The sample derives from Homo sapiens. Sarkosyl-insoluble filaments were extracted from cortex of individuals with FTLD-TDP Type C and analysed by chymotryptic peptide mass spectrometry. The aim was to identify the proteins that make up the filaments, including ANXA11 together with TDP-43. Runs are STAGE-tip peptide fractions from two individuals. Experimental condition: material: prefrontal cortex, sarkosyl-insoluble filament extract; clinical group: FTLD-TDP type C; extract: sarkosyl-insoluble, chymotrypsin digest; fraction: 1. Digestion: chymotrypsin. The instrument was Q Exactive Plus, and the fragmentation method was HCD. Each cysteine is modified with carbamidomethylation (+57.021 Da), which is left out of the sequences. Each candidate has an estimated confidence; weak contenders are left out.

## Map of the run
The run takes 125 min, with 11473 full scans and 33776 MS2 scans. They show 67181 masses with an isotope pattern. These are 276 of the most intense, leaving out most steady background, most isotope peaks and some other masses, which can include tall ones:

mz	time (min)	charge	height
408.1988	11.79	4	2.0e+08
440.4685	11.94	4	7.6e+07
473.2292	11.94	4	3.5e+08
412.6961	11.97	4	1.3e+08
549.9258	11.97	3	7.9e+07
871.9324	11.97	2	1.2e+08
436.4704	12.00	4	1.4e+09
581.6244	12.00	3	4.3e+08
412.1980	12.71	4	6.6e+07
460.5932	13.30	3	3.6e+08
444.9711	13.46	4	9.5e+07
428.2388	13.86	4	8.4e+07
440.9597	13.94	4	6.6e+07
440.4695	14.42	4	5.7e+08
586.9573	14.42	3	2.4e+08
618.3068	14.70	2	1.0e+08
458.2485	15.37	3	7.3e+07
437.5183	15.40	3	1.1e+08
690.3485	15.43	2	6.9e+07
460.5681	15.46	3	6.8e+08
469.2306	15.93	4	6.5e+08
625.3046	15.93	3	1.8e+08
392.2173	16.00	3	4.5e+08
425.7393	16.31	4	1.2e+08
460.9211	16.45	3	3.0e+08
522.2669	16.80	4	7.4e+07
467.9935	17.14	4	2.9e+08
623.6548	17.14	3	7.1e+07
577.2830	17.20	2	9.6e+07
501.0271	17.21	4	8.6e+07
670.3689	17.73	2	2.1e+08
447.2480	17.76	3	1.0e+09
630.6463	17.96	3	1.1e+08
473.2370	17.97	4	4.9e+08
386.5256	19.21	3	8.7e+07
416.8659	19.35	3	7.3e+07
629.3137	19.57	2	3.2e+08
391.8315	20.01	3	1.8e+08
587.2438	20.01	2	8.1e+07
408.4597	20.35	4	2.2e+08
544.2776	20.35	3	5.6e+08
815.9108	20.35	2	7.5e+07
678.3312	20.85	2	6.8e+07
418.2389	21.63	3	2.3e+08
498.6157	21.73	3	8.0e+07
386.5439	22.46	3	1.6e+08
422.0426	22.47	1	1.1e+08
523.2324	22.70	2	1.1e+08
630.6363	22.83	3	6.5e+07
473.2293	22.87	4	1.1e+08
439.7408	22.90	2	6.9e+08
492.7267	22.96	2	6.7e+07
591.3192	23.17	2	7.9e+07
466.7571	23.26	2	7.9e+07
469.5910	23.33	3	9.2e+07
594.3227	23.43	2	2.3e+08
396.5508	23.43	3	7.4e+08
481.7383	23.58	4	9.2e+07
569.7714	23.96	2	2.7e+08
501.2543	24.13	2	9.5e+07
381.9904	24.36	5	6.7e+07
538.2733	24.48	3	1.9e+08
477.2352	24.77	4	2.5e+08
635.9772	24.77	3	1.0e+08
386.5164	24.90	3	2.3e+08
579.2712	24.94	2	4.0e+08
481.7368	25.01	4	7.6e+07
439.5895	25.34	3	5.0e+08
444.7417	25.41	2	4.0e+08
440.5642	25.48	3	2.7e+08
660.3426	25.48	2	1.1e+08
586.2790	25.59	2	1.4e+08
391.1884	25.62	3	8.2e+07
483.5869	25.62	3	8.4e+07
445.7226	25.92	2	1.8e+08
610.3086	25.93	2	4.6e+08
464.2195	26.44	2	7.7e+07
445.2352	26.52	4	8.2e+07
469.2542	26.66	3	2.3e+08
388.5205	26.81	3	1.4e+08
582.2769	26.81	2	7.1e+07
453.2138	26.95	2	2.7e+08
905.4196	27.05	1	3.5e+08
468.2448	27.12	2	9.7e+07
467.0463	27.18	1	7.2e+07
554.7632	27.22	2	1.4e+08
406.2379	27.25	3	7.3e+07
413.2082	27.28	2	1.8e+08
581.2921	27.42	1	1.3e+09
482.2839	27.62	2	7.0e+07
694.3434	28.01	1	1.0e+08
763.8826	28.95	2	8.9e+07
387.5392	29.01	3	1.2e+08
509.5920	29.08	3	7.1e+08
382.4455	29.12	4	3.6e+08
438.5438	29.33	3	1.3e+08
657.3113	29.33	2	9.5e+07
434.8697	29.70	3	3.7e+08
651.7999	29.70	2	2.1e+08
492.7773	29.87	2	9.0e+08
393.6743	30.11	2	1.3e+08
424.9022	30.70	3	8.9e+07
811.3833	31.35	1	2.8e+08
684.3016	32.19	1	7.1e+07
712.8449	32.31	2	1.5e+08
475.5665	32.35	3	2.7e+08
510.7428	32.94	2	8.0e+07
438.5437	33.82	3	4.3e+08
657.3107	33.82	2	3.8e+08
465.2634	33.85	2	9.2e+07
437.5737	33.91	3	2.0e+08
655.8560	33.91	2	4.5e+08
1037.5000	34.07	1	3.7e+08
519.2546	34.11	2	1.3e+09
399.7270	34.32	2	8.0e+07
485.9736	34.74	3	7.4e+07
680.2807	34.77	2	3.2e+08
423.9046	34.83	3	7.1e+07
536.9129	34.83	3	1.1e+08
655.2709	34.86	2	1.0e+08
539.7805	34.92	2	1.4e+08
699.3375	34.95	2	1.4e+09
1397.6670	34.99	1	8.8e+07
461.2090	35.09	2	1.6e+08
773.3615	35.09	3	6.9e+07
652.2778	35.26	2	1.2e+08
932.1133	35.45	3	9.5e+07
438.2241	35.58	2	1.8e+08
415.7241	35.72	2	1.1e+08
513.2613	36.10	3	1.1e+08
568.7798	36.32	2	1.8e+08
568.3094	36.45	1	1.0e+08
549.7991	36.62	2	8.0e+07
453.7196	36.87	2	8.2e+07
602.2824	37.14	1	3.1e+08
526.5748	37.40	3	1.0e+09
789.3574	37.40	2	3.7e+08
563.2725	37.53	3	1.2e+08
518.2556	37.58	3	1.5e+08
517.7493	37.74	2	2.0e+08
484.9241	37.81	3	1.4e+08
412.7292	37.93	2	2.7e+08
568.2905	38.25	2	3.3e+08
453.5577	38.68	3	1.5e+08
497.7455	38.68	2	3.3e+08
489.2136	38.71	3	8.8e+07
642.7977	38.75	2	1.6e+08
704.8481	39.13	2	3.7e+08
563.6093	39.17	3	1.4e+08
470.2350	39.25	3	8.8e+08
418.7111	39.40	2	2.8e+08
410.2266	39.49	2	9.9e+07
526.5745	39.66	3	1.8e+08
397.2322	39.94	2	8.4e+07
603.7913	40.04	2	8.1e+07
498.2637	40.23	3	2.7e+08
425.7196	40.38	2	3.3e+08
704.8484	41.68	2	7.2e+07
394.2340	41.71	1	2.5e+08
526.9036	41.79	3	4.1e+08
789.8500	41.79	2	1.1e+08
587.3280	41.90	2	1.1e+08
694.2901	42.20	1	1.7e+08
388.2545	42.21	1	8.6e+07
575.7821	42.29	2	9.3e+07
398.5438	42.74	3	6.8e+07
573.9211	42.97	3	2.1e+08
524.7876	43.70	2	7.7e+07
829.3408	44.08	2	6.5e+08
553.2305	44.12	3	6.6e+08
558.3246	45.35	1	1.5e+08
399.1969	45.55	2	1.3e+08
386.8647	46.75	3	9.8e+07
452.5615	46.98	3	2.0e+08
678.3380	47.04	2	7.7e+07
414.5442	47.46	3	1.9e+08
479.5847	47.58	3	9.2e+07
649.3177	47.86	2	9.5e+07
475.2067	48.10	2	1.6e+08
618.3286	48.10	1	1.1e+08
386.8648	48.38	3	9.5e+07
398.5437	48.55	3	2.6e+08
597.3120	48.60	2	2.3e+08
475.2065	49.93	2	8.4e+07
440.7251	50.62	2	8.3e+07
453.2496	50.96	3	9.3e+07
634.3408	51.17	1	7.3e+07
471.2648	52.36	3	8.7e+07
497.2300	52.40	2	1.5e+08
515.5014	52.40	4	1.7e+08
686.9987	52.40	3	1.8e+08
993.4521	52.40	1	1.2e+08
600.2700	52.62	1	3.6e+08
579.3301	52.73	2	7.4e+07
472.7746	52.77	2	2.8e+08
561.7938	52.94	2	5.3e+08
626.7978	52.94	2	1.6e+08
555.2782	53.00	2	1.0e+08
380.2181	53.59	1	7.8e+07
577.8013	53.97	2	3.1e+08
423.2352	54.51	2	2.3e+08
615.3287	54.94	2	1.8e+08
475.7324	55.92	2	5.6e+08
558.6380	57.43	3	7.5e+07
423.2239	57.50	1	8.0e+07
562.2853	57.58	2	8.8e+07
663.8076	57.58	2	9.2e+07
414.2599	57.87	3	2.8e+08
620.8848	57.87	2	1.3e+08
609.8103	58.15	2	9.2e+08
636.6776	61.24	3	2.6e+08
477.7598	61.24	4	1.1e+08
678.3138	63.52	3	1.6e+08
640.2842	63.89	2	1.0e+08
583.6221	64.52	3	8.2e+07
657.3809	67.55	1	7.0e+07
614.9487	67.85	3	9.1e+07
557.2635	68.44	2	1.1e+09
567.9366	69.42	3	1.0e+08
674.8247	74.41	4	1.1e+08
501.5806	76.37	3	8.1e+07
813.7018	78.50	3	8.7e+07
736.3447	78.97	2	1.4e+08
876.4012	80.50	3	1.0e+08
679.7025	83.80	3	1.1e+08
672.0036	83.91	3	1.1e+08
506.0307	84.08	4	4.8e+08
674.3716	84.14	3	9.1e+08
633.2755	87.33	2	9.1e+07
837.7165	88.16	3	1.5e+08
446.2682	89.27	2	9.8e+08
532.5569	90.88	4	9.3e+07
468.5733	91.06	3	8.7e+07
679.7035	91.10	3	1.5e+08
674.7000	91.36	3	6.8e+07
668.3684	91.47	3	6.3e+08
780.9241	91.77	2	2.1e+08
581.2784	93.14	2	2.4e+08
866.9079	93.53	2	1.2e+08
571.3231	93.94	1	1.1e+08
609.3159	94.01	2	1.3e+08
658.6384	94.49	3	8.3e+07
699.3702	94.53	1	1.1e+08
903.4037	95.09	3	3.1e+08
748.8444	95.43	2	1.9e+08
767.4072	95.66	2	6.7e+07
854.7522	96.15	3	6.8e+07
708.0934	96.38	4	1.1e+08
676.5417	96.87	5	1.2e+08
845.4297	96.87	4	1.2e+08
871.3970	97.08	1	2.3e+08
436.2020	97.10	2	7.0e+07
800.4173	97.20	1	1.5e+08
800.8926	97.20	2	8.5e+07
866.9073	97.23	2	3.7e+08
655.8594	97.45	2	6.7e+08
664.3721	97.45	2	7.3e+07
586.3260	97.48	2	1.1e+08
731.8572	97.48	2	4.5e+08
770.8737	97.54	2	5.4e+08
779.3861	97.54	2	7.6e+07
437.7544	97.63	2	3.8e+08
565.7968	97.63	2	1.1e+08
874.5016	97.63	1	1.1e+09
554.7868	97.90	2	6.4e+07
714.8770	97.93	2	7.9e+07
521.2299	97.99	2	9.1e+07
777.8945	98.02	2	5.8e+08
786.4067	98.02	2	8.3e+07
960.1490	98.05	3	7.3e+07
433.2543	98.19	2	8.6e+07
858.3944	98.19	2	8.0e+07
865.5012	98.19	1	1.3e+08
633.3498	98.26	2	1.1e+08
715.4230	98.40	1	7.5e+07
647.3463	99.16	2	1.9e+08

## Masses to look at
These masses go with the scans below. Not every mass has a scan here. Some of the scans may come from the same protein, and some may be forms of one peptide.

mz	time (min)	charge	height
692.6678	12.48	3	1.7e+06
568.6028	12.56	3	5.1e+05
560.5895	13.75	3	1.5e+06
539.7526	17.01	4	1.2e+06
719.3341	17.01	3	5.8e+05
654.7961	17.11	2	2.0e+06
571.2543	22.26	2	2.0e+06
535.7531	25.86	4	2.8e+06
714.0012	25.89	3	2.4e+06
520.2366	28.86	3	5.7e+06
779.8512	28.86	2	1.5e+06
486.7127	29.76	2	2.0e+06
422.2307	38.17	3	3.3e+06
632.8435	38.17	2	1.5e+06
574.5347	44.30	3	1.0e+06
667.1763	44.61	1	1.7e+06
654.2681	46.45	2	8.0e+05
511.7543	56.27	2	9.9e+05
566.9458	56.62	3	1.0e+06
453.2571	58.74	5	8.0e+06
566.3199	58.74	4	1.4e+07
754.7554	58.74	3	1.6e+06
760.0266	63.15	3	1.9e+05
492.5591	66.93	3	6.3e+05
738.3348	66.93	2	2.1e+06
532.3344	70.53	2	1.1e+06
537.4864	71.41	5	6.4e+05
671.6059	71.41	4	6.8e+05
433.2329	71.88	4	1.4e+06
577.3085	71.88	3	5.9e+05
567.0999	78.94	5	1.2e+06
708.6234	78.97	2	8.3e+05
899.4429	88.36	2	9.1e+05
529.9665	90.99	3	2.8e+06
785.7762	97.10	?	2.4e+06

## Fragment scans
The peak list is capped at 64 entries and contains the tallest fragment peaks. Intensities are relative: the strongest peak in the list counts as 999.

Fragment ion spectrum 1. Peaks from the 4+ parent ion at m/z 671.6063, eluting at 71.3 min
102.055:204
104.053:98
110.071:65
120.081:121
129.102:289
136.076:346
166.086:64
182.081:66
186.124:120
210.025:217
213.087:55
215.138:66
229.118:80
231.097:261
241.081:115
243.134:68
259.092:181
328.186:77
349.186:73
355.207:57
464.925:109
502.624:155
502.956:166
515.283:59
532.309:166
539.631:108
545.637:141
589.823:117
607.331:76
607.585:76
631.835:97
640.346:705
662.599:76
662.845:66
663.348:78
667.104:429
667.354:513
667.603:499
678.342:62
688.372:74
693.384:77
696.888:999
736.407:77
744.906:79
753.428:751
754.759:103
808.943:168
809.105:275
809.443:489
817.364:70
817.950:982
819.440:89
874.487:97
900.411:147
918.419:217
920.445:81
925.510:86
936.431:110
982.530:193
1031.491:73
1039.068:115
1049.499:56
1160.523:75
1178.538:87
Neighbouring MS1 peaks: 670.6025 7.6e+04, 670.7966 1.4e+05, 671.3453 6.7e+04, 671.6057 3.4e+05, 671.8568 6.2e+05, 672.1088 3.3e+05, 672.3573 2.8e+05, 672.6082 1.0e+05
Interpreted peaks:
y1 166.086
y9++ 532.309
y9+++ 355.207
y10++ 589.823
y11++ 640.346
y12++ 696.888
y12+++ 464.925
y13++ 753.428
y13+++ 502.624
y14++ 817.950
y14+++ 545.637
y15++ 874.487
y17++ 982.530
y18++ 1039.068
y20+++ 754.759
y21+++ 809.105
b2 259.092
b8 936.431
b9 1049.499
b10 1178.538
y11-NH3++ 631.835
y12-NH3++ 688.372
y13-NH3++ 744.906
y14-H2O++ 808.943
y14-NH3++ 809.443
b2-H2O 241.081
b7-H2O 817.364
b8-H2O 918.419
b9-H2O 1031.491
a1 102.055
a2 231.097
p-H2O++++ 667.104
p-NH3++++ 667.354
internal-GK 186.124
internal-TI 215.138
internal-ID 229.118
internal-IE 243.134
internal-YGK 349.186
Imm-F 120.081
Imm-Y 136.076
y13+++ isotope 502.956
p-NH3++++ isotope 667.603
Sequence: EEYGKIDTIEIITDRQSGKKRGF 0.99

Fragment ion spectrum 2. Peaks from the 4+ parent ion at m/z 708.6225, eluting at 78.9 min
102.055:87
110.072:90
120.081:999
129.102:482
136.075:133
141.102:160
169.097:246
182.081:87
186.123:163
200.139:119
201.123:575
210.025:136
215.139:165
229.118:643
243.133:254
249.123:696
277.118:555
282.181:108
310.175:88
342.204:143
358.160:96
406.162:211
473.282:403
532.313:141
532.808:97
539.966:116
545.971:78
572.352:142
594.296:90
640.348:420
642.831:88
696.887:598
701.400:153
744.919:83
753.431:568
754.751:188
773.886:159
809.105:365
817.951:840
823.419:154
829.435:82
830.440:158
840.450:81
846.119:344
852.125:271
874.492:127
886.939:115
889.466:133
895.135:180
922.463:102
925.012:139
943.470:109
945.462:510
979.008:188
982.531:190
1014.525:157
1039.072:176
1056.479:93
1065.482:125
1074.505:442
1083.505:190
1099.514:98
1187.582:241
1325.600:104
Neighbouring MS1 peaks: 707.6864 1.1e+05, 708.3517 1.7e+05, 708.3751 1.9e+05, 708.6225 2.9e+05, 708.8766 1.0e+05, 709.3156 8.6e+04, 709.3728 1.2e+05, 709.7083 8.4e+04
Interpreted peaks:
y9++ 532.313
y11++ 640.348
y12++ 696.887
y13++ 753.431
y14++ 817.951
y15++ 874.492
y16++ 925.012
y17++ 982.531
y18++ 1039.072
y20+++ 754.751
y21+++ 809.105
y22+++ 852.125
y23+++ 895.135
b2 277.118
b3 406.162
b9 1083.505
b11 1325.600
y13-NH3++ 744.919
b9-H2O 1065.482
a2 249.123
internal-GK 186.123
internal-ID-CO 201.123
internal-TI 215.139
internal-ID 229.118
internal-IE 243.133
Imm-E 102.055
Imm-F 120.081
Imm-Y 136.075
Sequence: FEEYGKIDTIEIITDRQSGKKRGF picked at isotope +1 0.99

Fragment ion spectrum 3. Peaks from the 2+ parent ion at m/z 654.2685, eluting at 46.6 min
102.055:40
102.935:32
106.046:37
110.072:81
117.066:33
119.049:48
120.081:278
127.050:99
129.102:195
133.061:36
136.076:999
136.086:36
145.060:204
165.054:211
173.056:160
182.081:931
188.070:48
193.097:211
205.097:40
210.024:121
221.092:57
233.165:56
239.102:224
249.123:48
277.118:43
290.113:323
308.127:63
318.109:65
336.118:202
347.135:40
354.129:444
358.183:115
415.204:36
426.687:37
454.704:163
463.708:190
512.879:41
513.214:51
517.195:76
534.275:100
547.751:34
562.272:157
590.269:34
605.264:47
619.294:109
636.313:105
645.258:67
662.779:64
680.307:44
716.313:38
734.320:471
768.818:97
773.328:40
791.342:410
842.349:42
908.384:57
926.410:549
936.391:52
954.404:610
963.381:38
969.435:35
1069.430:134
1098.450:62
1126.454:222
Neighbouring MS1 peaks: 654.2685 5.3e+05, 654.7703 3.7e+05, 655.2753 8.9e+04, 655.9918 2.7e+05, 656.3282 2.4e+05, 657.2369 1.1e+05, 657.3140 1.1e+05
Interpreted peaks:
y1 182.081
y2 239.102
y3 354.129
y4 517.195
b2 145.060
b4 358.183
b5 415.204
b6 562.272
b7 619.294
b8 734.320
b9 791.342
b10 954.404
b11 1069.430
b12 1126.454
y2-H2O 221.092
y3-H2O 336.118
b2-H2O 127.050
b8-H2O 716.313
b9-H2O 773.328
b10-H2O 936.391
a2 117.066
a6 534.275
a10 926.410
p-H2O++ 645.258
internal-GD 173.056
internal-GF 205.097
Imm-F 120.081
Imm-Y 136.076
Sequence: GSGRGFGDGYN[+0.9840]GY 0.99

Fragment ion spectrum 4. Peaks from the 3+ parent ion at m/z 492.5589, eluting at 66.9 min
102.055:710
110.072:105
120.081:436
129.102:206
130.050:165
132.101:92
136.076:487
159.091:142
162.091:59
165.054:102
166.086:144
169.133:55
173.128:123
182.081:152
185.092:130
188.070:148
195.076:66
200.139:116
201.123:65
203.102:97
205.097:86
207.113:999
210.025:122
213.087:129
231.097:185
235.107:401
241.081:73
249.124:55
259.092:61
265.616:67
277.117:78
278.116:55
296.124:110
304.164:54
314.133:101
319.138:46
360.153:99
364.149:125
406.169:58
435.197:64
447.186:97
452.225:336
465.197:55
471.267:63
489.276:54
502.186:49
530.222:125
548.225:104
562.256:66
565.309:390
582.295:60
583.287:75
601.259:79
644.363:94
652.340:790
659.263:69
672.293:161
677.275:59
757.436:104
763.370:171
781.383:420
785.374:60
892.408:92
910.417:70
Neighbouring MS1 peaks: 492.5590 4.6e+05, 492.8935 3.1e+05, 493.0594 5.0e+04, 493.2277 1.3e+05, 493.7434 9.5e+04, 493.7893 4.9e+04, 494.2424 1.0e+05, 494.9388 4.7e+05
Interpreted peaks:
y1 182.081
y2 296.124
y3 452.225
y4 565.309
y5 652.340
y6 781.383
y7 910.417
b2 235.107
b3 364.149
b4 465.197
y3-NH3 435.197
y6-H2O 763.370
y7-H2O 892.408
b4-H2O 447.186
b6-H2O 677.275
a2 207.113
internal-SL-CO 173.128
internal-TT-H2O 185.092
internal-SL 201.123
internal-TT 203.102
internal-ET-H2O 213.087
internal-ET 231.097
internal-EE-H2O 241.081
internal-FE-CO 249.124
internal-EE 259.092
internal-FE 277.117
internal-SLRN 471.267
Imm-E 102.055
Imm-F 120.081
Imm-Y 136.076
Sequence: SFETTEESLRNY 0.99

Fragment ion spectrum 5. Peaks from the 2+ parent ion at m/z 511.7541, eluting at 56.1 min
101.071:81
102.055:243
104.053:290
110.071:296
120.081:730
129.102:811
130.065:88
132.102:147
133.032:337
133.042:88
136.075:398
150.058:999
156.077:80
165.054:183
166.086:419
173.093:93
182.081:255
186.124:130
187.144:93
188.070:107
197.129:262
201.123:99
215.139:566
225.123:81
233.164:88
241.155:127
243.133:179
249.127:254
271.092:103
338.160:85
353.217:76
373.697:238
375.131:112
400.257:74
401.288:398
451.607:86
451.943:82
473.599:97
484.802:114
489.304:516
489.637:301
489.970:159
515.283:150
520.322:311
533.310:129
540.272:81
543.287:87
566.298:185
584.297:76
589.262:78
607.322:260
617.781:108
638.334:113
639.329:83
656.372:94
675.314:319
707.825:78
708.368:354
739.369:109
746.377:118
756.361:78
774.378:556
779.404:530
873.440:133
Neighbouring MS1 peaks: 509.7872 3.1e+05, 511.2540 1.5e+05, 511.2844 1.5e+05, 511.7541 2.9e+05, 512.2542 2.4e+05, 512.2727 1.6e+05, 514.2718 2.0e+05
Interpreted peaks:
y1 150.058
y2 249.127
b2 186.124
b4 400.257
b5 515.283
b6 675.314
b6++ 338.160
b7 774.378
internal-DCV 375.131
Imm-M 104.053
Imm-C(cam) 133.042
Sequence: GKLTDCVVM 0.99

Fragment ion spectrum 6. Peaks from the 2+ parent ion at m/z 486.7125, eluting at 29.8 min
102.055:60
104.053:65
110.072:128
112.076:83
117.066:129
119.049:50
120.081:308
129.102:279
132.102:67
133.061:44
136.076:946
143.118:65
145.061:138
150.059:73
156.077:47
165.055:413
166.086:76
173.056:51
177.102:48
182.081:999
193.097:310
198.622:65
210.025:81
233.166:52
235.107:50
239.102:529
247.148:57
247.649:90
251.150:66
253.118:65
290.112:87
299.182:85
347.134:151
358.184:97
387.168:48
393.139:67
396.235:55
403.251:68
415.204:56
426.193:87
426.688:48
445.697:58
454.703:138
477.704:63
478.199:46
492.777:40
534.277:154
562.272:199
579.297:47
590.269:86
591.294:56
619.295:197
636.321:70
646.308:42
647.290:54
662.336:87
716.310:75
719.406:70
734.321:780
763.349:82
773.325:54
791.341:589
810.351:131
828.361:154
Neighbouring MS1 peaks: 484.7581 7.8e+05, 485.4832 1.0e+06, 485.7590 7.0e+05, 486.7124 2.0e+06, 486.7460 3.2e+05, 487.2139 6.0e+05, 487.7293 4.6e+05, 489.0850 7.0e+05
Compared with scan 3, the neutral mass is about 335.11 Da lighter. The peaks in common include scan 3's b4, b5, b6, b7, b8, b9, y1 and y2.
Interpreted peaks:
y1 182.081
y2 239.102
y8 828.361
b2 145.061
b4 358.184
b5 415.204
b6 562.272
b7 619.295
b8 734.321
b9 791.341
y4-H2O 393.139
y8-H2O 810.351
b8-H2O 716.310
b9-H2O 773.325
b9-H2O++ 387.168
a2 117.066
a6 534.277
a9 763.349
p-H2O++ 477.704
p-NH3++ 478.199
internal-GD 173.056
Imm-F 120.081
Imm-Y 136.076
Sequence: GSGRGFGDGY 0.98

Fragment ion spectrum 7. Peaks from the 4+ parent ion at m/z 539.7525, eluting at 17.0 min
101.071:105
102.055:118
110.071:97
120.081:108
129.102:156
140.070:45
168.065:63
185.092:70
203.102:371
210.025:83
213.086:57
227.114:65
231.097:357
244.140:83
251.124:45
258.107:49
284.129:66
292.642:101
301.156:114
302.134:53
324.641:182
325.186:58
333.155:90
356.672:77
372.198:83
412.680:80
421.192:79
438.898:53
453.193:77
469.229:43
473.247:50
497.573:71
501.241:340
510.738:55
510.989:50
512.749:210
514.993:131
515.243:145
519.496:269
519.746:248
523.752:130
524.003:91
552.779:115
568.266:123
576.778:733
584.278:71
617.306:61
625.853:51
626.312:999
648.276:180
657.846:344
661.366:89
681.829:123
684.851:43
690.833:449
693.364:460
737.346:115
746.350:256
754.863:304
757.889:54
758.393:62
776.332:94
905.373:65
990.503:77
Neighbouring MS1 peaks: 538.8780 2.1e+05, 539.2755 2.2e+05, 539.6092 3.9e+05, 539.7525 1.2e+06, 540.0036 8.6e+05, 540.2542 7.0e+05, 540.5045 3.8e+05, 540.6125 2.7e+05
Interpreted peaks:
y9++ 469.229
y10++ 512.749
y11++ 576.778
y12++ 626.312
y13++ 690.833
y14++ 754.863
b2 244.140
b3 372.198
b4 501.241
b4++ 251.124
b5 648.276
b5++ 324.641
b6 776.332
b7 905.373
b7++ 453.193
y11-NH3++ 568.266
y12-H2O++ 617.306
y13-H2O++ 681.829
y14-NH3++ 746.350
b2-NH3 227.114
b5-CH4SO 584.278
a4 473.247
p-CH4SO++++ 523.752
internal-QE 258.107
Imm-Q 101.071
Imm-E 102.055
Imm-F 120.081
p-CH4SO++++ isotope 524.003
Sequence: SRQEM[+15.9949]QEVQSSRSGRGGNF 0.99

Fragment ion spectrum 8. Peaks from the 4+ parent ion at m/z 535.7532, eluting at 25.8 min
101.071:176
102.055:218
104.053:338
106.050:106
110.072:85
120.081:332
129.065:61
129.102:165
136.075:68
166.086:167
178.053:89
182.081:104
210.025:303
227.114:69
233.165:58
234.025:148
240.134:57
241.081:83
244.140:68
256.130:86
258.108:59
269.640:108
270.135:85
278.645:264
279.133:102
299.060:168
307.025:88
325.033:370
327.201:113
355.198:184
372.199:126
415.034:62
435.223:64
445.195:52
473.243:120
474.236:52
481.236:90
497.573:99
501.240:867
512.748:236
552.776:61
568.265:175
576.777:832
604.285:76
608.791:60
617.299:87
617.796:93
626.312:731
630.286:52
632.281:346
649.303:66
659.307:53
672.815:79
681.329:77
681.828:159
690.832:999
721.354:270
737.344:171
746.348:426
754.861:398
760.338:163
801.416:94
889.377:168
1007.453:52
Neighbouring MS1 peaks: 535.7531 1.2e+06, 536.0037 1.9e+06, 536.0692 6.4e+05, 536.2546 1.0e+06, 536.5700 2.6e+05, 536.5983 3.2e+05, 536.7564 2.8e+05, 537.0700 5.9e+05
Compared with scan 7, the neutral mass is about 16.00 Da lighter. The peaks in common include that scan's b2, b3, b4, y10++, y11++, y12++, y13++ and y14++. Shifted by that mass, divided by the ion's charge: scan 7's b5 to 632.281, b6 to 760.338, b7 to 889.377, b7++ to 445.195.
Interpreted peaks:
y1 166.086
y10++ 512.748
y11++ 576.777
y12++ 626.312
y13++ 690.832
y14++ 754.861
b2 244.140
b3 372.199
b4 501.240
b5 632.281
b6 760.338
b7 889.377
b7++ 445.195
y11-NH3++ 568.265
y12-NH3++ 617.796
y13-H2O++ 681.828
y14-NH3++ 746.348
b2-NH3 227.114
a4 473.243
a5 604.285
internal-QE 258.108
Imm-Q 101.071
Imm-E 102.055
Imm-M 104.053
Imm-F 120.081
Sequence: SRQEMQEVQSSRSGRGGNF 0.99

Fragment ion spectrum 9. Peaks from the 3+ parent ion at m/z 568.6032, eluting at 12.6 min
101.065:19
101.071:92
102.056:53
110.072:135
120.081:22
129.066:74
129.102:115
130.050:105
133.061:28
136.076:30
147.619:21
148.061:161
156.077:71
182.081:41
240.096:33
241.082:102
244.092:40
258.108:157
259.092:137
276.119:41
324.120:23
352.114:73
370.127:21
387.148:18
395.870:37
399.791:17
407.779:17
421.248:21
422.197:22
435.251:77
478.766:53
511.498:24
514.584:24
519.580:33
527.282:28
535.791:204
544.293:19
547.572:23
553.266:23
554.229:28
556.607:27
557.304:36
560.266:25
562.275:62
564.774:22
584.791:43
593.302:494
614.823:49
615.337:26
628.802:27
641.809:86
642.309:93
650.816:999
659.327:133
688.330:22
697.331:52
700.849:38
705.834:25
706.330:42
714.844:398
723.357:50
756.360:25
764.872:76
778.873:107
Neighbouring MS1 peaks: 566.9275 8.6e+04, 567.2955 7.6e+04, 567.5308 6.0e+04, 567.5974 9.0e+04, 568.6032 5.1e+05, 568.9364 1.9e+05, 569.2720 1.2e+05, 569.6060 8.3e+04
Interpreted peaks:
y1 148.061
y2 276.119
b8++ 435.251
b9++ 478.766
b10++ 535.791
b11++ 593.302
b12++ 650.816
b13++ 714.844
b14++ 778.873
y1-H2O 130.050
y2-H2O 258.108
y2-NH3 259.092
y3-NH3 387.148
b11-NH3++ 584.791
b12-H2O++ 641.809
b12-NH3++ 642.309
b13-H2O++ 705.834
b13-NH3++ 706.330
internal-DQ 244.092
Imm-Q 101.071
Imm-E 102.056
Sequence: IRSRTPSASNDDQQE 0.99

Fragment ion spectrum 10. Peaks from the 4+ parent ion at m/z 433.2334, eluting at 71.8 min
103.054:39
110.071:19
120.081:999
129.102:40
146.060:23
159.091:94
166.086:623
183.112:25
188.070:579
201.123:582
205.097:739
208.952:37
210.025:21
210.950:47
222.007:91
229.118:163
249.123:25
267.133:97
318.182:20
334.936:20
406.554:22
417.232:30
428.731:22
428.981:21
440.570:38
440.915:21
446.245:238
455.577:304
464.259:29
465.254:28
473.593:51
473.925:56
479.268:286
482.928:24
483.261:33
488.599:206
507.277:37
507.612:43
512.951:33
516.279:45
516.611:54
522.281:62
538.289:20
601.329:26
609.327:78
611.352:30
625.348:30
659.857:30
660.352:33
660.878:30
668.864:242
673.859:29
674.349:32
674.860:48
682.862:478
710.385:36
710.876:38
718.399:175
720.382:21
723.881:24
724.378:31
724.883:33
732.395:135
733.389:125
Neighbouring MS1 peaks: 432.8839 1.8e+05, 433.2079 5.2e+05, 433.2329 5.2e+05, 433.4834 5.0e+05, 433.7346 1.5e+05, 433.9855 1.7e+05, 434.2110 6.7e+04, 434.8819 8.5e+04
Interpreted peaks:
y1 166.086
y2 267.133
b9++ 507.277
b11++ 609.327
b11+++ 406.554
b12++ 682.862
b12+++ 455.577
b13++ 732.395
b13+++ 488.599
b14+++ 522.281
y2-H2O 249.123
b12-H2O++ 673.859
b12-NH3++ 674.349
b13-NH3++ 723.881
p-H2O++++ 428.731
internal-VT-H2O 183.112
internal-VT 201.123
internal-GF 205.097
Imm-F 120.081
p-H2O++++ isotope 428.981
b13-NH3++ isotope 724.378
b13-NH3++ 2nd isotope 724.883
Sequence: DRQSGKKRGFGFVTF 0.85

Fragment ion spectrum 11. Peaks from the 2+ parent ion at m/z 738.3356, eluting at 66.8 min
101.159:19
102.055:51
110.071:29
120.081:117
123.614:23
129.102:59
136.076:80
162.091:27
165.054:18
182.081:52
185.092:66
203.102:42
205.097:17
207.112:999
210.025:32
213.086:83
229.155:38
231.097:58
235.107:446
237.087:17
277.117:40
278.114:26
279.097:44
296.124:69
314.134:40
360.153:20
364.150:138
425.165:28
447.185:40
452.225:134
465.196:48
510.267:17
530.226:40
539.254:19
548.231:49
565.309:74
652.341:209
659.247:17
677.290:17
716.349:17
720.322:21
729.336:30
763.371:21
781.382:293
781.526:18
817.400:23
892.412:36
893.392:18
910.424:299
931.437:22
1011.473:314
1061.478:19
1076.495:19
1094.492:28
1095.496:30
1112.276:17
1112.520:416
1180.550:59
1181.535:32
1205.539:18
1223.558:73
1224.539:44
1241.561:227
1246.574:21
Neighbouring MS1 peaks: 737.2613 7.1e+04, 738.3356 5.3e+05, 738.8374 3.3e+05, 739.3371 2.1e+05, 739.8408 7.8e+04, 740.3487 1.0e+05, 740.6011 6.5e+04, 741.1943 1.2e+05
Same neutral mass as scan 4, in a different charge state and at about the same time. Shared peaks include scan 4's b4, y1, y2, y3, y4, y5, y6 and y7.
Interpreted peaks:
y1 182.081
y2 296.124
y3 452.225
y4 565.309
y5 652.341
y6 781.382
y7 910.424
y8 1011.473
y9 1112.520
y10 1241.561
b2 235.107
b3 364.150
b4 465.196
b10 1180.550
y2-H2O 278.114
y2-NH3 279.097
y6-H2O 763.371
y7-H2O 892.412
y7-NH3 893.392
y9-NH3 1095.496
y10-H2O 1223.558
y10-NH3 1224.539
b4-H2O 447.185
b5-H2O 548.231
a2 207.112
p-H2O++ 729.336
internal-TT-H2O 185.092
internal-TT 203.102
internal-ET-H2O 213.086
internal-ET 231.097
internal-FE 277.117
Imm-E 102.055
Imm-F 120.081
Imm-Y 136.076
Sequence: SFETTEESLRNY 0.99

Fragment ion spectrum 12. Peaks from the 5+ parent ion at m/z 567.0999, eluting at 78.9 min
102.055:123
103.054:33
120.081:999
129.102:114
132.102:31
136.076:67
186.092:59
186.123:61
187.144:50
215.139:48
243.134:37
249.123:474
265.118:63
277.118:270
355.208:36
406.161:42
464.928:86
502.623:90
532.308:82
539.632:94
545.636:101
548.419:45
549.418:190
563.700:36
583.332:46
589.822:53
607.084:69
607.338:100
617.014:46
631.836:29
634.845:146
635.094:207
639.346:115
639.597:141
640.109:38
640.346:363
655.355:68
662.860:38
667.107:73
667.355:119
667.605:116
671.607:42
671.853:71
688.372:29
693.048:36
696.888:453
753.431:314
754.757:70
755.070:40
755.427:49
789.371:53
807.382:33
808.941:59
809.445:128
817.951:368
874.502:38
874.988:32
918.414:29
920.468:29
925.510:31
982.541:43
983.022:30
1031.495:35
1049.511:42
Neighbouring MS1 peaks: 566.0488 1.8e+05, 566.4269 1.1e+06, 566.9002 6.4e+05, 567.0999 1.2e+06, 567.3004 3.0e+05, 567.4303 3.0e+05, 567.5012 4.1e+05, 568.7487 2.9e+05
Interpreted peaks:
y9++ 532.308
y9+++ 355.208
y10++ 589.822
y11++ 640.346
y12++ 696.888
y12+++ 464.928
y13++ 753.431
y13+++ 502.623
y14++ 817.951
y14+++ 545.636
y15++ 874.502
y15+++ 583.332
y16+++ 617.014
y17+++ 655.355
y18+++ 693.048
y20+++ 754.757
b2 277.118
b3 406.161
y11-NH3++ 631.836
y12-NH3++ 688.372
y14-H2O++ 808.941
y14-NH3++ 809.445
a2 249.123
internal-GK 186.123
internal-TI-CO 187.144
internal-TI 215.139
internal-IE 243.134
Imm-E 102.055
Imm-F 120.081
Imm-Y 136.076
Sequence: FEEYGKIDTIEIITDRQSGKKRGF picked at isotope +1 0.99

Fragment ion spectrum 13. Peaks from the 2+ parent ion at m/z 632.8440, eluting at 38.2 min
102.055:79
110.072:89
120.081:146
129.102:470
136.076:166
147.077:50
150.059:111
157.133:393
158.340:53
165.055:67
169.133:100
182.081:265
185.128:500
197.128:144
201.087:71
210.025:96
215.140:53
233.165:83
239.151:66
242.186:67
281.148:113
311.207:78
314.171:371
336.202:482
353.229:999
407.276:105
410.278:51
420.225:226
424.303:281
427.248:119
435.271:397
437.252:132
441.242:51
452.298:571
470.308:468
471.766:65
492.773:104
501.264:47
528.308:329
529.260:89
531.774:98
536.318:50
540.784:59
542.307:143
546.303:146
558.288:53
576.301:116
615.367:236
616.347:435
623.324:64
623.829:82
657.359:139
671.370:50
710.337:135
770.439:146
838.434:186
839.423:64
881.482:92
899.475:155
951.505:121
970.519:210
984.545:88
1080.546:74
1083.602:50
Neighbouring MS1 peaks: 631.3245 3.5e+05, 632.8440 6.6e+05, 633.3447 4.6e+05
Interpreted peaks:
y1 182.081
y2 281.148
y6 710.337
y7 838.434
y8 951.505
y9 1080.546
y9++ 540.784
y10++ 576.301
b2 185.128
b3 314.171
b4 427.248
b9 984.545
b9++ 492.773
b10 1083.602
b10++ 542.307
y9-H2O++ 531.774
a2 157.133
p-H2O++ 623.829
Imm-E 102.055
Imm-Y 136.076
Sequence: LAELKGKDEVY 0.99

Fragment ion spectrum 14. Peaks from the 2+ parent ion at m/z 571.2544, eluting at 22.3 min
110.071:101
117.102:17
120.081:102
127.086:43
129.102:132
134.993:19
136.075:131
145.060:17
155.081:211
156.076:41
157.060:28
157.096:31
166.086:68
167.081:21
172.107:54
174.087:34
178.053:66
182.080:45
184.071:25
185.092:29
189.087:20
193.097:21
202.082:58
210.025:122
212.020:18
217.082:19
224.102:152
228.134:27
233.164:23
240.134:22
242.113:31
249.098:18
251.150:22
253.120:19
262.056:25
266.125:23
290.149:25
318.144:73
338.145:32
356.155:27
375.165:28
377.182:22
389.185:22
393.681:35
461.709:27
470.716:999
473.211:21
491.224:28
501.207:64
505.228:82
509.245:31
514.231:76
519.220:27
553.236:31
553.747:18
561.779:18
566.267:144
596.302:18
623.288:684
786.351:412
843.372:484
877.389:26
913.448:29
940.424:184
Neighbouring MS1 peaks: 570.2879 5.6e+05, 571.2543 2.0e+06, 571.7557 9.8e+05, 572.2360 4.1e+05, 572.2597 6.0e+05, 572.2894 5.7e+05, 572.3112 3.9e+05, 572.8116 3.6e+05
Interpreted peaks:
y1 182.080
y5 509.245
y6 566.267
y7 623.288
y8 786.351
y8++ 393.681
y9 843.372
y10 940.424
y10++ 470.716
y11++ 514.231
b3 202.082
b5 356.155
b6 519.220
y11-H2O++ 505.228
b3-H2O 184.071
b5-H2O 338.145
b6-H2O 501.207
a3 174.087
a6 491.224
internal-PG-CO 127.086
internal-GS 145.060
internal-PG 155.081
internal-SP-CO 157.096
internal-SP-H2O 167.081
internal-SP 185.092
internal-GSP-H2O 224.102
internal-GSP 242.113
internal-PGY 318.144
internal-PGYG 375.165
Imm-Y 136.075
Sequence: GGSPGYGGGRGGY 0.99

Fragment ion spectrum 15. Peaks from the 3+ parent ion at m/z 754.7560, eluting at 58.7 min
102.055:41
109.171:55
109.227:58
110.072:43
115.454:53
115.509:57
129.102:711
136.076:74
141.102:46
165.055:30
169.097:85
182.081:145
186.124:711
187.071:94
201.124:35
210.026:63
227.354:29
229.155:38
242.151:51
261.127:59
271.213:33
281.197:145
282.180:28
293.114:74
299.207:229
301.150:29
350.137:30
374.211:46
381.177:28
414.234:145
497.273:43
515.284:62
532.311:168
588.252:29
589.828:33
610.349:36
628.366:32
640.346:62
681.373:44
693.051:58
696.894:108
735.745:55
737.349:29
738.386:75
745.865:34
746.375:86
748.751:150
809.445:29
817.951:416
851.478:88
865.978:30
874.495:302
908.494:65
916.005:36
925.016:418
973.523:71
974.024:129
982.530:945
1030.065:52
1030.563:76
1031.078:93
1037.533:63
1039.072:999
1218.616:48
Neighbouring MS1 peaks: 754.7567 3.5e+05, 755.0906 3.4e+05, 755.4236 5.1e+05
Compared with scan 1, the neutral mass is about 421.15 Da lighter. Recurring here: that scan's y9++, y10++, y11++, y12++, y14++, y15++, y17++ and y18++. Shifted by that mass: scan 1's b8 to 515.284 (b5 here).
Interpreted peaks:
y9++ 532.311
y10++ 589.828
y11++ 640.346
y12++ 696.894
y14++ 817.951
y15++ 874.495
y16++ 925.016
y17++ 982.530
y18++ 1039.072
y18+++ 693.051
y19+++ 735.745
b2 186.124
b3 299.207
b4 414.234
b5 515.284
b6 628.366
y14-NH3++ 809.445
y15-NH3++ 865.978
y16-H2O++ 916.005
y17-H2O++ 973.523
y17-NH3++ 974.024
y18-H2O++ 1030.065
y18-NH3++ 1030.563
b2-NH3 169.097
b3-H2O 281.197
b3-NH3 282.180
b3-H2O++ 141.102
b5-H2O 497.273
a3 271.213
p-H2O+++ 748.751
Imm-E 102.055
Sequence: GKIDTIEIITDRQSGKKRGF 0.90

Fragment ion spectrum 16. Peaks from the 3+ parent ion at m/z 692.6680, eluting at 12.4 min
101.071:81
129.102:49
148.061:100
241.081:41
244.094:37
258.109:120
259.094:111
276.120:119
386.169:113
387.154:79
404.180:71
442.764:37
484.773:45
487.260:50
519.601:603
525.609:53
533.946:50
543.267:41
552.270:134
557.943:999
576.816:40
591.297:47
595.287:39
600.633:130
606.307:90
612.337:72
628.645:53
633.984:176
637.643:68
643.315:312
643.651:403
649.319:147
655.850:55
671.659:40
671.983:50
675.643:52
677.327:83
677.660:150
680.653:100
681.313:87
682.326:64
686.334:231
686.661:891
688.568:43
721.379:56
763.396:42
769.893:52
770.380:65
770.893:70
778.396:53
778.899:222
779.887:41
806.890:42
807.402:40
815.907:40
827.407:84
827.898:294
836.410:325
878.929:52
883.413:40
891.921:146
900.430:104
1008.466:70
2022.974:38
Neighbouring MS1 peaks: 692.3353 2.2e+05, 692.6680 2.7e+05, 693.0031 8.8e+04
Interpreted peaks:
y1 148.061
y2 276.120
y3 404.180
b7++ 442.764
b13++ 721.379
b14++ 778.899
b15++ 836.410
b16++ 900.430
y2-H2O 258.109
y2-NH3 259.094
y3-H2O 386.169
y3-NH3 387.154
b8-NH3++ 484.773
b10-NH3++ 576.816
b11-NH3++ 612.337
b12-NH3++ 655.850
b14-H2O++ 769.893
b14-NH3++ 770.380
b15-H2O++ 827.407
b15-NH3++ 827.898
b16-NH3++ 891.921
p-H2O+++ 686.334
p-NH3+++ 686.661
internal-DQ 244.094
Imm-Q 101.071
Sequence: RSQIRSRTPSASNDDQQE picked at isotope +1 0.90

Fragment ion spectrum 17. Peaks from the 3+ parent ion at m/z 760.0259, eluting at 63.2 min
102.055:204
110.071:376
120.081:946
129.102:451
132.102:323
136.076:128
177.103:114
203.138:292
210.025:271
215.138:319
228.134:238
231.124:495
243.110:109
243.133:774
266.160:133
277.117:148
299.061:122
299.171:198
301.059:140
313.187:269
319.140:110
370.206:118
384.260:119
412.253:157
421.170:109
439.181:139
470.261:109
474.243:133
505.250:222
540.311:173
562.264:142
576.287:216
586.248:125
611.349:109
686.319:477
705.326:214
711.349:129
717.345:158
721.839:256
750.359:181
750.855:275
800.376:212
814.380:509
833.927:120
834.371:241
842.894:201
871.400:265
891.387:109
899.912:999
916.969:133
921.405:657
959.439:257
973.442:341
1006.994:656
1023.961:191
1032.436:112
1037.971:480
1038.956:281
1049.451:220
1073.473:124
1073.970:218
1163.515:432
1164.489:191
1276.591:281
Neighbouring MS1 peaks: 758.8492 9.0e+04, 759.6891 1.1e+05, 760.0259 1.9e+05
Interpreted peaks:
y1 132.102
y2 203.138
b13++ 686.319
b14++ 721.839
b15++ 750.359
b16++ 814.380
b17++ 842.894
b18++ 871.400
b19++ 899.912
b20++ 973.442
b21++ 1037.971
b22++ 1073.473
b6-NH3++ 370.206
b17-NH3++ 834.371
b19-NH3++ 891.387
internal-GQG 243.110
internal-GGGF 319.140
Imm-E 102.055
Imm-F 120.081
b15++ isotope 750.855
b22++ isotope 1073.970
Sequence: RFQPAREGEAGGDAGQGGGFEAL picked at isotope +1 0.90

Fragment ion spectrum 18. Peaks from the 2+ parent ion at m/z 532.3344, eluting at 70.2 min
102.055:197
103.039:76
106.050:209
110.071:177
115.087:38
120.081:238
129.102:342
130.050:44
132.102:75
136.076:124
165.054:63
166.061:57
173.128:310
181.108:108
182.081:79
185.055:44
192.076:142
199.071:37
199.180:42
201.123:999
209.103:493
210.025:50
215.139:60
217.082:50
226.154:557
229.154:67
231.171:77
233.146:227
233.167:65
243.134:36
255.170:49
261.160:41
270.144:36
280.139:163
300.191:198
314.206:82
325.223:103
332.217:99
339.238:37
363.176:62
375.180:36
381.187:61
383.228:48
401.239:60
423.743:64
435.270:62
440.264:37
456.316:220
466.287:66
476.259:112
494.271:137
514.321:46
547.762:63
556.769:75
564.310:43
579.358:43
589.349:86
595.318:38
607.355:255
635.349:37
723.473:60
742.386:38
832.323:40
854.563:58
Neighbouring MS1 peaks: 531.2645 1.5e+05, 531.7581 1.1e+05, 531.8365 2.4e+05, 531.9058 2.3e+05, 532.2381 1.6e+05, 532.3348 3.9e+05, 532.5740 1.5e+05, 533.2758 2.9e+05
Interpreted peaks:
y1 132.102
y2 231.171
y4 456.316
y8 854.563
b2 209.103
b3 280.139
b4 381.187
b5 494.271
b6 607.355
b9++ 466.287
b4-H2O 363.176
b5-H2O 476.259
b6-H2O 589.349
a2 181.108
a6 579.358
internal-PKV 325.223
internal-IPK 339.238
Imm-H 110.071
Sequence: AHATIIPKVL picked at isotope +1 0.90

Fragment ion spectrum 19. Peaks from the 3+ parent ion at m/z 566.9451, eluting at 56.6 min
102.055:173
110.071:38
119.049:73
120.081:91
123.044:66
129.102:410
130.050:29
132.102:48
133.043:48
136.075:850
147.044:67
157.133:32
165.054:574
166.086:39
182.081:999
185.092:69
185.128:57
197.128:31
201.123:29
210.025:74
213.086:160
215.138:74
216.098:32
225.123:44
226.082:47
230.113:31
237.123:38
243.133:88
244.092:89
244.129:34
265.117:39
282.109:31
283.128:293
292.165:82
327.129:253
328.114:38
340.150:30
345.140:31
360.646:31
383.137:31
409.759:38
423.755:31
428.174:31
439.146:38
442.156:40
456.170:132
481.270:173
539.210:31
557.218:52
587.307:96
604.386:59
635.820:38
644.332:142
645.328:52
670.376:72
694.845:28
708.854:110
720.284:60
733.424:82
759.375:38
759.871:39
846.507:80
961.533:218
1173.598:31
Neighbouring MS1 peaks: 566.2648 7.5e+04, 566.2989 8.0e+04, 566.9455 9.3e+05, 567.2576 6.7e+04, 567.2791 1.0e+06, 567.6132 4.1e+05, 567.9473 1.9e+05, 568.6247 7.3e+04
Interpreted peaks:
y1 182.081
y2 283.128
b2 292.165
b5 604.386
b6 733.424
b7 846.507
b7++ 423.755
b8 961.533
b8++ 481.270
b10 1173.598
b10++ 587.307
b11++ 644.332
b12++ 708.854
b13++ 759.375
y2-H2O 265.117
y6-H2O 720.284
y13-NH3++ 759.871
b11-NH3++ 635.820
internal-AL-CO 157.133
internal-DP-CO 185.092
internal-AL 185.128
internal-DP 213.086
internal-LE-CO 215.138
internal-NE-CO 216.098
internal-LE-H2O 225.123
internal-NE-H2O 226.082
internal-LE 243.133
internal-NE 244.092
internal-PDN 327.129
internal-DPD 328.114
internal-NET 345.140
internal-DPDN 442.156
internal-PDNE 456.170
internal-PDNET 557.218
Imm-E 102.055
Imm-Y 136.075
Sequence: YKKALELDPDNETY 0.98

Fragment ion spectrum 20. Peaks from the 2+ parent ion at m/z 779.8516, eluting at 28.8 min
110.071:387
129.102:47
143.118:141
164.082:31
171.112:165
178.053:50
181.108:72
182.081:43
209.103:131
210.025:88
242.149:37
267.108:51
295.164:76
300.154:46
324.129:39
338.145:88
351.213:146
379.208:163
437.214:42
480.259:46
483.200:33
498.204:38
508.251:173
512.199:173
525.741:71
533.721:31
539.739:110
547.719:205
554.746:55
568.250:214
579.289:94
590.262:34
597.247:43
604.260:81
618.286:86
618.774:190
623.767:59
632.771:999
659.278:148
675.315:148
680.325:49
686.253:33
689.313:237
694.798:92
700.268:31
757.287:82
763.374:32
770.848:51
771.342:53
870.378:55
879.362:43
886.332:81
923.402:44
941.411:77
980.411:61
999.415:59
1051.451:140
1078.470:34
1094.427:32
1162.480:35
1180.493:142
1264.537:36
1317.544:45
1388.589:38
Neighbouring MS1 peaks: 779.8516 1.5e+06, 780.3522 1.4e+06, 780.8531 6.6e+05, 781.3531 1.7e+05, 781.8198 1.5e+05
Interpreted peaks:
y1 182.081
y2 295.164
y5 618.286
y7 879.362
y8 980.411
y9 1051.451
y10 1180.493
y11 1317.544
y11++ 659.278
y12 1388.589
y12++ 694.798
b2 171.112
b3 242.149
b4 379.208
b5 508.251
b6 579.289
b9 941.411
b10 1078.470
b10++ 539.739
b11++ 568.250
b12 1264.537
b12++ 632.771
b13++ 689.313
y10-H2O 1162.480
b8-H2O 763.374
b9-H2O 923.402
b12-H2O++ 623.767
a2 143.118
a4 351.213
a5 480.259
p-H2O++ 770.848
p-NH3++ 771.342
internal-AH-CO 181.108
internal-AH 209.103
internal-HE 267.108
internal-GEI 300.154
internal-HGE 324.129
internal-AHE 338.145
internal-VAHE 437.214
Imm-H 110.071
Sequence: AVAHEATTCHGEIY 0.99

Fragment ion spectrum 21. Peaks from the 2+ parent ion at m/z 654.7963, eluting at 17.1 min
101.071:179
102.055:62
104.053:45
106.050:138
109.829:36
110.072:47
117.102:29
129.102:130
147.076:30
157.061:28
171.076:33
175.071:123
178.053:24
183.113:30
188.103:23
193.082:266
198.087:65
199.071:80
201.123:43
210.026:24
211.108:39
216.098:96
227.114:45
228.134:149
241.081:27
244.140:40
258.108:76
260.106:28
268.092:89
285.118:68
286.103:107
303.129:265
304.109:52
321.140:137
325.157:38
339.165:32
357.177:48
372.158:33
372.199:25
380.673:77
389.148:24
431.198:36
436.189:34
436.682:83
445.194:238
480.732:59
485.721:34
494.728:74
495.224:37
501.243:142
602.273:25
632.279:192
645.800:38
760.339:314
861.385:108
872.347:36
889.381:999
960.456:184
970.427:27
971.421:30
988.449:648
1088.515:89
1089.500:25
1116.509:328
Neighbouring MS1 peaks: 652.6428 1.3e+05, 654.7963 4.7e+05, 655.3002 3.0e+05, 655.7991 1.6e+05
Compared with scan 8, this peptide measures about 831.41 Da lighter. The peaks in common include that scan's b2, b3, b4, b5, b6, b7 and b7++.
Interpreted peaks:
y1 106.050
y2 193.082
y3 321.140
b2 244.140
b3 372.199
b4 501.243
b5 632.279
b6 760.339
b6++ 380.673
b7 889.381
b7++ 445.194
b8 988.449
b8++ 494.728
b9 1116.509
b10++ 602.273
y2-H2O 175.071
y3-H2O 303.129
b2-NH3 227.114
b6-NH3++ 372.158
b7-NH3 872.347
b7-H2O++ 436.189
b7-NH3++ 436.682
b8-NH3 971.421
b8-H2O++ 485.721
a7 861.385
a8 960.456
a9 1088.515
internal-QS-CO 188.103
internal-QS-H2O 198.087
internal-QS 216.098
internal-VQ 228.134
internal-QE 258.108
internal-MQ 260.106
internal-QEV-H2O 339.165
internal-QEV 357.177
internal-QEM 389.148
Imm-Q 101.071
Imm-E 102.055
Imm-M 104.053
Sequence: SRQEMQEVQSS 0.99

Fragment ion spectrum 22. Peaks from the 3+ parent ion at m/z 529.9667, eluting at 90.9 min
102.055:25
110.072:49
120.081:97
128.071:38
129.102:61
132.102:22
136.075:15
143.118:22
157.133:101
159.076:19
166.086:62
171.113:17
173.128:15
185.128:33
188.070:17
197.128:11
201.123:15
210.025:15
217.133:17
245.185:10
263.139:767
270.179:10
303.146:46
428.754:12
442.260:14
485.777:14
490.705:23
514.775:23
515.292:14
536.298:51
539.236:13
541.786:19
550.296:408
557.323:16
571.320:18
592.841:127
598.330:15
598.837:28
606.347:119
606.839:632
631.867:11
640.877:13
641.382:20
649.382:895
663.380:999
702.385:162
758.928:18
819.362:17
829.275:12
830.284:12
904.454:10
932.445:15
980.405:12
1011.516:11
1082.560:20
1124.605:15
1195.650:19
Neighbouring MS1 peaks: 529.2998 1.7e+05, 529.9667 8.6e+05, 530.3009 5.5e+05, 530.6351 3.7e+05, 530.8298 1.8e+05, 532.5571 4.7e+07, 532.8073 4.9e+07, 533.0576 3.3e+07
Interpreted peaks:
y1 166.086
y2 263.139
y12++ 702.385
y13++ 758.928
b2 185.128
b8++ 442.260
b9++ 485.777
b10++ 550.296
b11++ 606.839
b12++ 663.380
b10-NH3 1082.560
b10-NH3++ 541.786
b11-NH3 1195.650
b11-NH3++ 598.330
a2 157.133
internal-LG-CO 143.118
internal-LG 171.113
internal-LGV 270.179
Imm-E 102.055
Imm-F 120.081
Sequence: ALGVERTRSELLPF 0.99

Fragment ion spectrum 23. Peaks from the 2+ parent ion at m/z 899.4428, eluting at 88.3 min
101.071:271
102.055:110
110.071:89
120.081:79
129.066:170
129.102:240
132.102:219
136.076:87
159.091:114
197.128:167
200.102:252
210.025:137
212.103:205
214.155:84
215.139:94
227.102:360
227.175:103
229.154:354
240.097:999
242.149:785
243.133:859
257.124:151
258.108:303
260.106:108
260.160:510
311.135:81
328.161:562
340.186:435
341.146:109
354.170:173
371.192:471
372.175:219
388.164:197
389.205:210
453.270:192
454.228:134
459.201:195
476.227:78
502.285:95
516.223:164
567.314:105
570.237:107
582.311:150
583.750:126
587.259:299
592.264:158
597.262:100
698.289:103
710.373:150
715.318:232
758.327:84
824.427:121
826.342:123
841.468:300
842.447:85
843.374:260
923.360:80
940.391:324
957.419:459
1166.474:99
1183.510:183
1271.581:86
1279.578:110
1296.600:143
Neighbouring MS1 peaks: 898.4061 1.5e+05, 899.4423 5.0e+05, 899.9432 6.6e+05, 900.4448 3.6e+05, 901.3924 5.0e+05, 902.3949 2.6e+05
Interpreted peaks:
y1 132.102
y2 260.160
y3 389.205
y4 502.285
y7 841.468
b2 200.102
b3 328.161
b4 459.201
b5 587.259
b6 715.318
b7 843.374
b8 957.419
b10 1183.510
b11 1296.600
y2-H2O 242.149
y2-NH3 243.133
y3-H2O 371.192
y3-NH3 372.175
b3-NH3 311.135
b5-NH3 570.237
b6-NH3 698.289
b7-NH3 826.342
b8-NH3 940.391
b11-NH3 1279.578
internal-NP 212.103
internal-PE 227.102
internal-LI 227.175
internal-EQ-H2O 240.097
internal-QQ 257.124
internal-EQ 258.108
internal-QM 260.106
internal-PEL 340.186
internal-NPE 341.146
internal-QQM 388.164
internal-PELI 453.270
internal-NPEL 454.228
internal-QQMQ 516.223
internal-PELIE 582.311
internal-PELIEQ 710.373
Imm-Q 101.071
Imm-E 102.055
Sequence: AQQMQQQNPELIEQL 0.99

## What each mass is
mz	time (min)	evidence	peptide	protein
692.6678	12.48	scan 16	RSQIRSRTPSASNDDQQE picked at isotope +1	SGTA
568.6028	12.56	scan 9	IRSRTPSASNDDQQE	SGTA
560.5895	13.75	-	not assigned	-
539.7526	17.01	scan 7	SRQEM[+15.9949]QEVQSSRSGRGGNF	HNRNPA2B1
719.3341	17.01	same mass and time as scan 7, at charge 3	SRQEM[+15.9949]QEVQSSRSGRGGNF	HNRNPA2B1
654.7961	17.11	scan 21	SRQEMQEVQSS	HNRNPA2B1
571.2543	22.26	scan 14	GGSPGYGGGRGGY	HNRNPA2B1
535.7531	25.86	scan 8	SRQEMQEVQSSRSGRGGNF	HNRNPA2B1
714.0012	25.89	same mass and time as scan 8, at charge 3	SRQEMQEVQSSRSGRGGNF	HNRNPA2B1
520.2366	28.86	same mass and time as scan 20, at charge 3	AVAHEATTCHGEIY	KBTBD11
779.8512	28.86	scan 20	AVAHEATTCHGEIY	KBTBD11
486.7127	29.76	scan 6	GSGRGFGDGY	HNRNPA2B1
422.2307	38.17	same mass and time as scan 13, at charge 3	LAELKGKDEVY	PRKCE
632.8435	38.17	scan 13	LAELKGKDEVY	PRKCE
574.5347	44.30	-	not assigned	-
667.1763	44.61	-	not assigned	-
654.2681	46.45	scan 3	GSGRGFGDGYN[+0.9840]GY	HNRNPA2B1
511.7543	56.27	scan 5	GKLTDCVVM	HNRNPA2B1
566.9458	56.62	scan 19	YKKALELDPDNETY	SGTA
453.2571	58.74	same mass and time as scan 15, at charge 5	GKIDTIEIITDRQSGKKRGF	HNRNPA2B1
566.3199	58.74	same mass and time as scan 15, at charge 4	GKIDTIEIITDRQSGKKRGF	HNRNPA2B1
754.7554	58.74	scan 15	GKIDTIEIITDRQSGKKRGF	HNRNPA2B1
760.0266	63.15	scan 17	RFQPAREGEAGGDAGQGGGFEAL picked at isotope +1	KBTBD11
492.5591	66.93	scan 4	SFETTEESLRNY	HNRNPA2B1
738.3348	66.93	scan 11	SFETTEESLRNY	HNRNPA2B1
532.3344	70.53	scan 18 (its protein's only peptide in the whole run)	AHATIIPKVL picked at isotope +1	PPP2R1A (rests on one peptide)
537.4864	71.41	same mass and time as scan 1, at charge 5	EEYGKIDTIEIITDRQSGKKRGF	HNRNPA2B1
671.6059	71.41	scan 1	EEYGKIDTIEIITDRQSGKKRGF	HNRNPA2B1
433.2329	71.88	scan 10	DRQSGKKRGFGFVTF	HNRNPA2B1
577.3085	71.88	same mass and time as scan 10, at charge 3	DRQSGKKRGFGFVTF	HNRNPA2B1
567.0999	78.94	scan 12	FEEYGKIDTIEIITDRQSGKKRGF picked at isotope +1	HNRNPA2B1
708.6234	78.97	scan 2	FEEYGKIDTIEIITDRQSGKKRGF picked at isotope +1	HNRNPA2B1
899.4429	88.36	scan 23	AQQMQQQNPELIEQL	SGTA
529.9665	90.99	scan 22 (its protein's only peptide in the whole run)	ALGVERTRSELLPF	PPP2R1A (or a close relative) (rests on one peptide)
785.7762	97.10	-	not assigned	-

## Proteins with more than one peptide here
- Scans 1, 2, 3, 4, 5, 6, 7, 8, 10, 11, 12, 14, 15 and 21: 11 peptides of Heterogeneous nuclear ribonucleoproteins A2/B1 (HNRNPA2B1, P22626). These scans cover residues 29-40, 45-53, 132-160, 189-207, 235-247 and 257-269 of its 353 residues.
- Scans 9, 16, 19 and 23: 4 peptides of Small glutamine-rich tetratricopeptide repeat-containing protein alpha (SGTA, O43765). These scans cover residues 182-195 and 281-313 of its 313 residues.
- Scans 17 and 20: 2 peptides of Kelch repeat and BTB domain-containing protein 11 (KBTBD11, O94819). These scans cover residues 447-460 and 572-594 of its 623 residues.
- Scans 18 and 22: 2 peptides of Serine/threonine-protein phosphatase 2A 65 kDa regulatory subunit A alpha isoform (PPP2R1A, P30153). These scans cover residues 41-54 and 478-487 of its 589 residues. 1 of the peptides could also come from a close relative.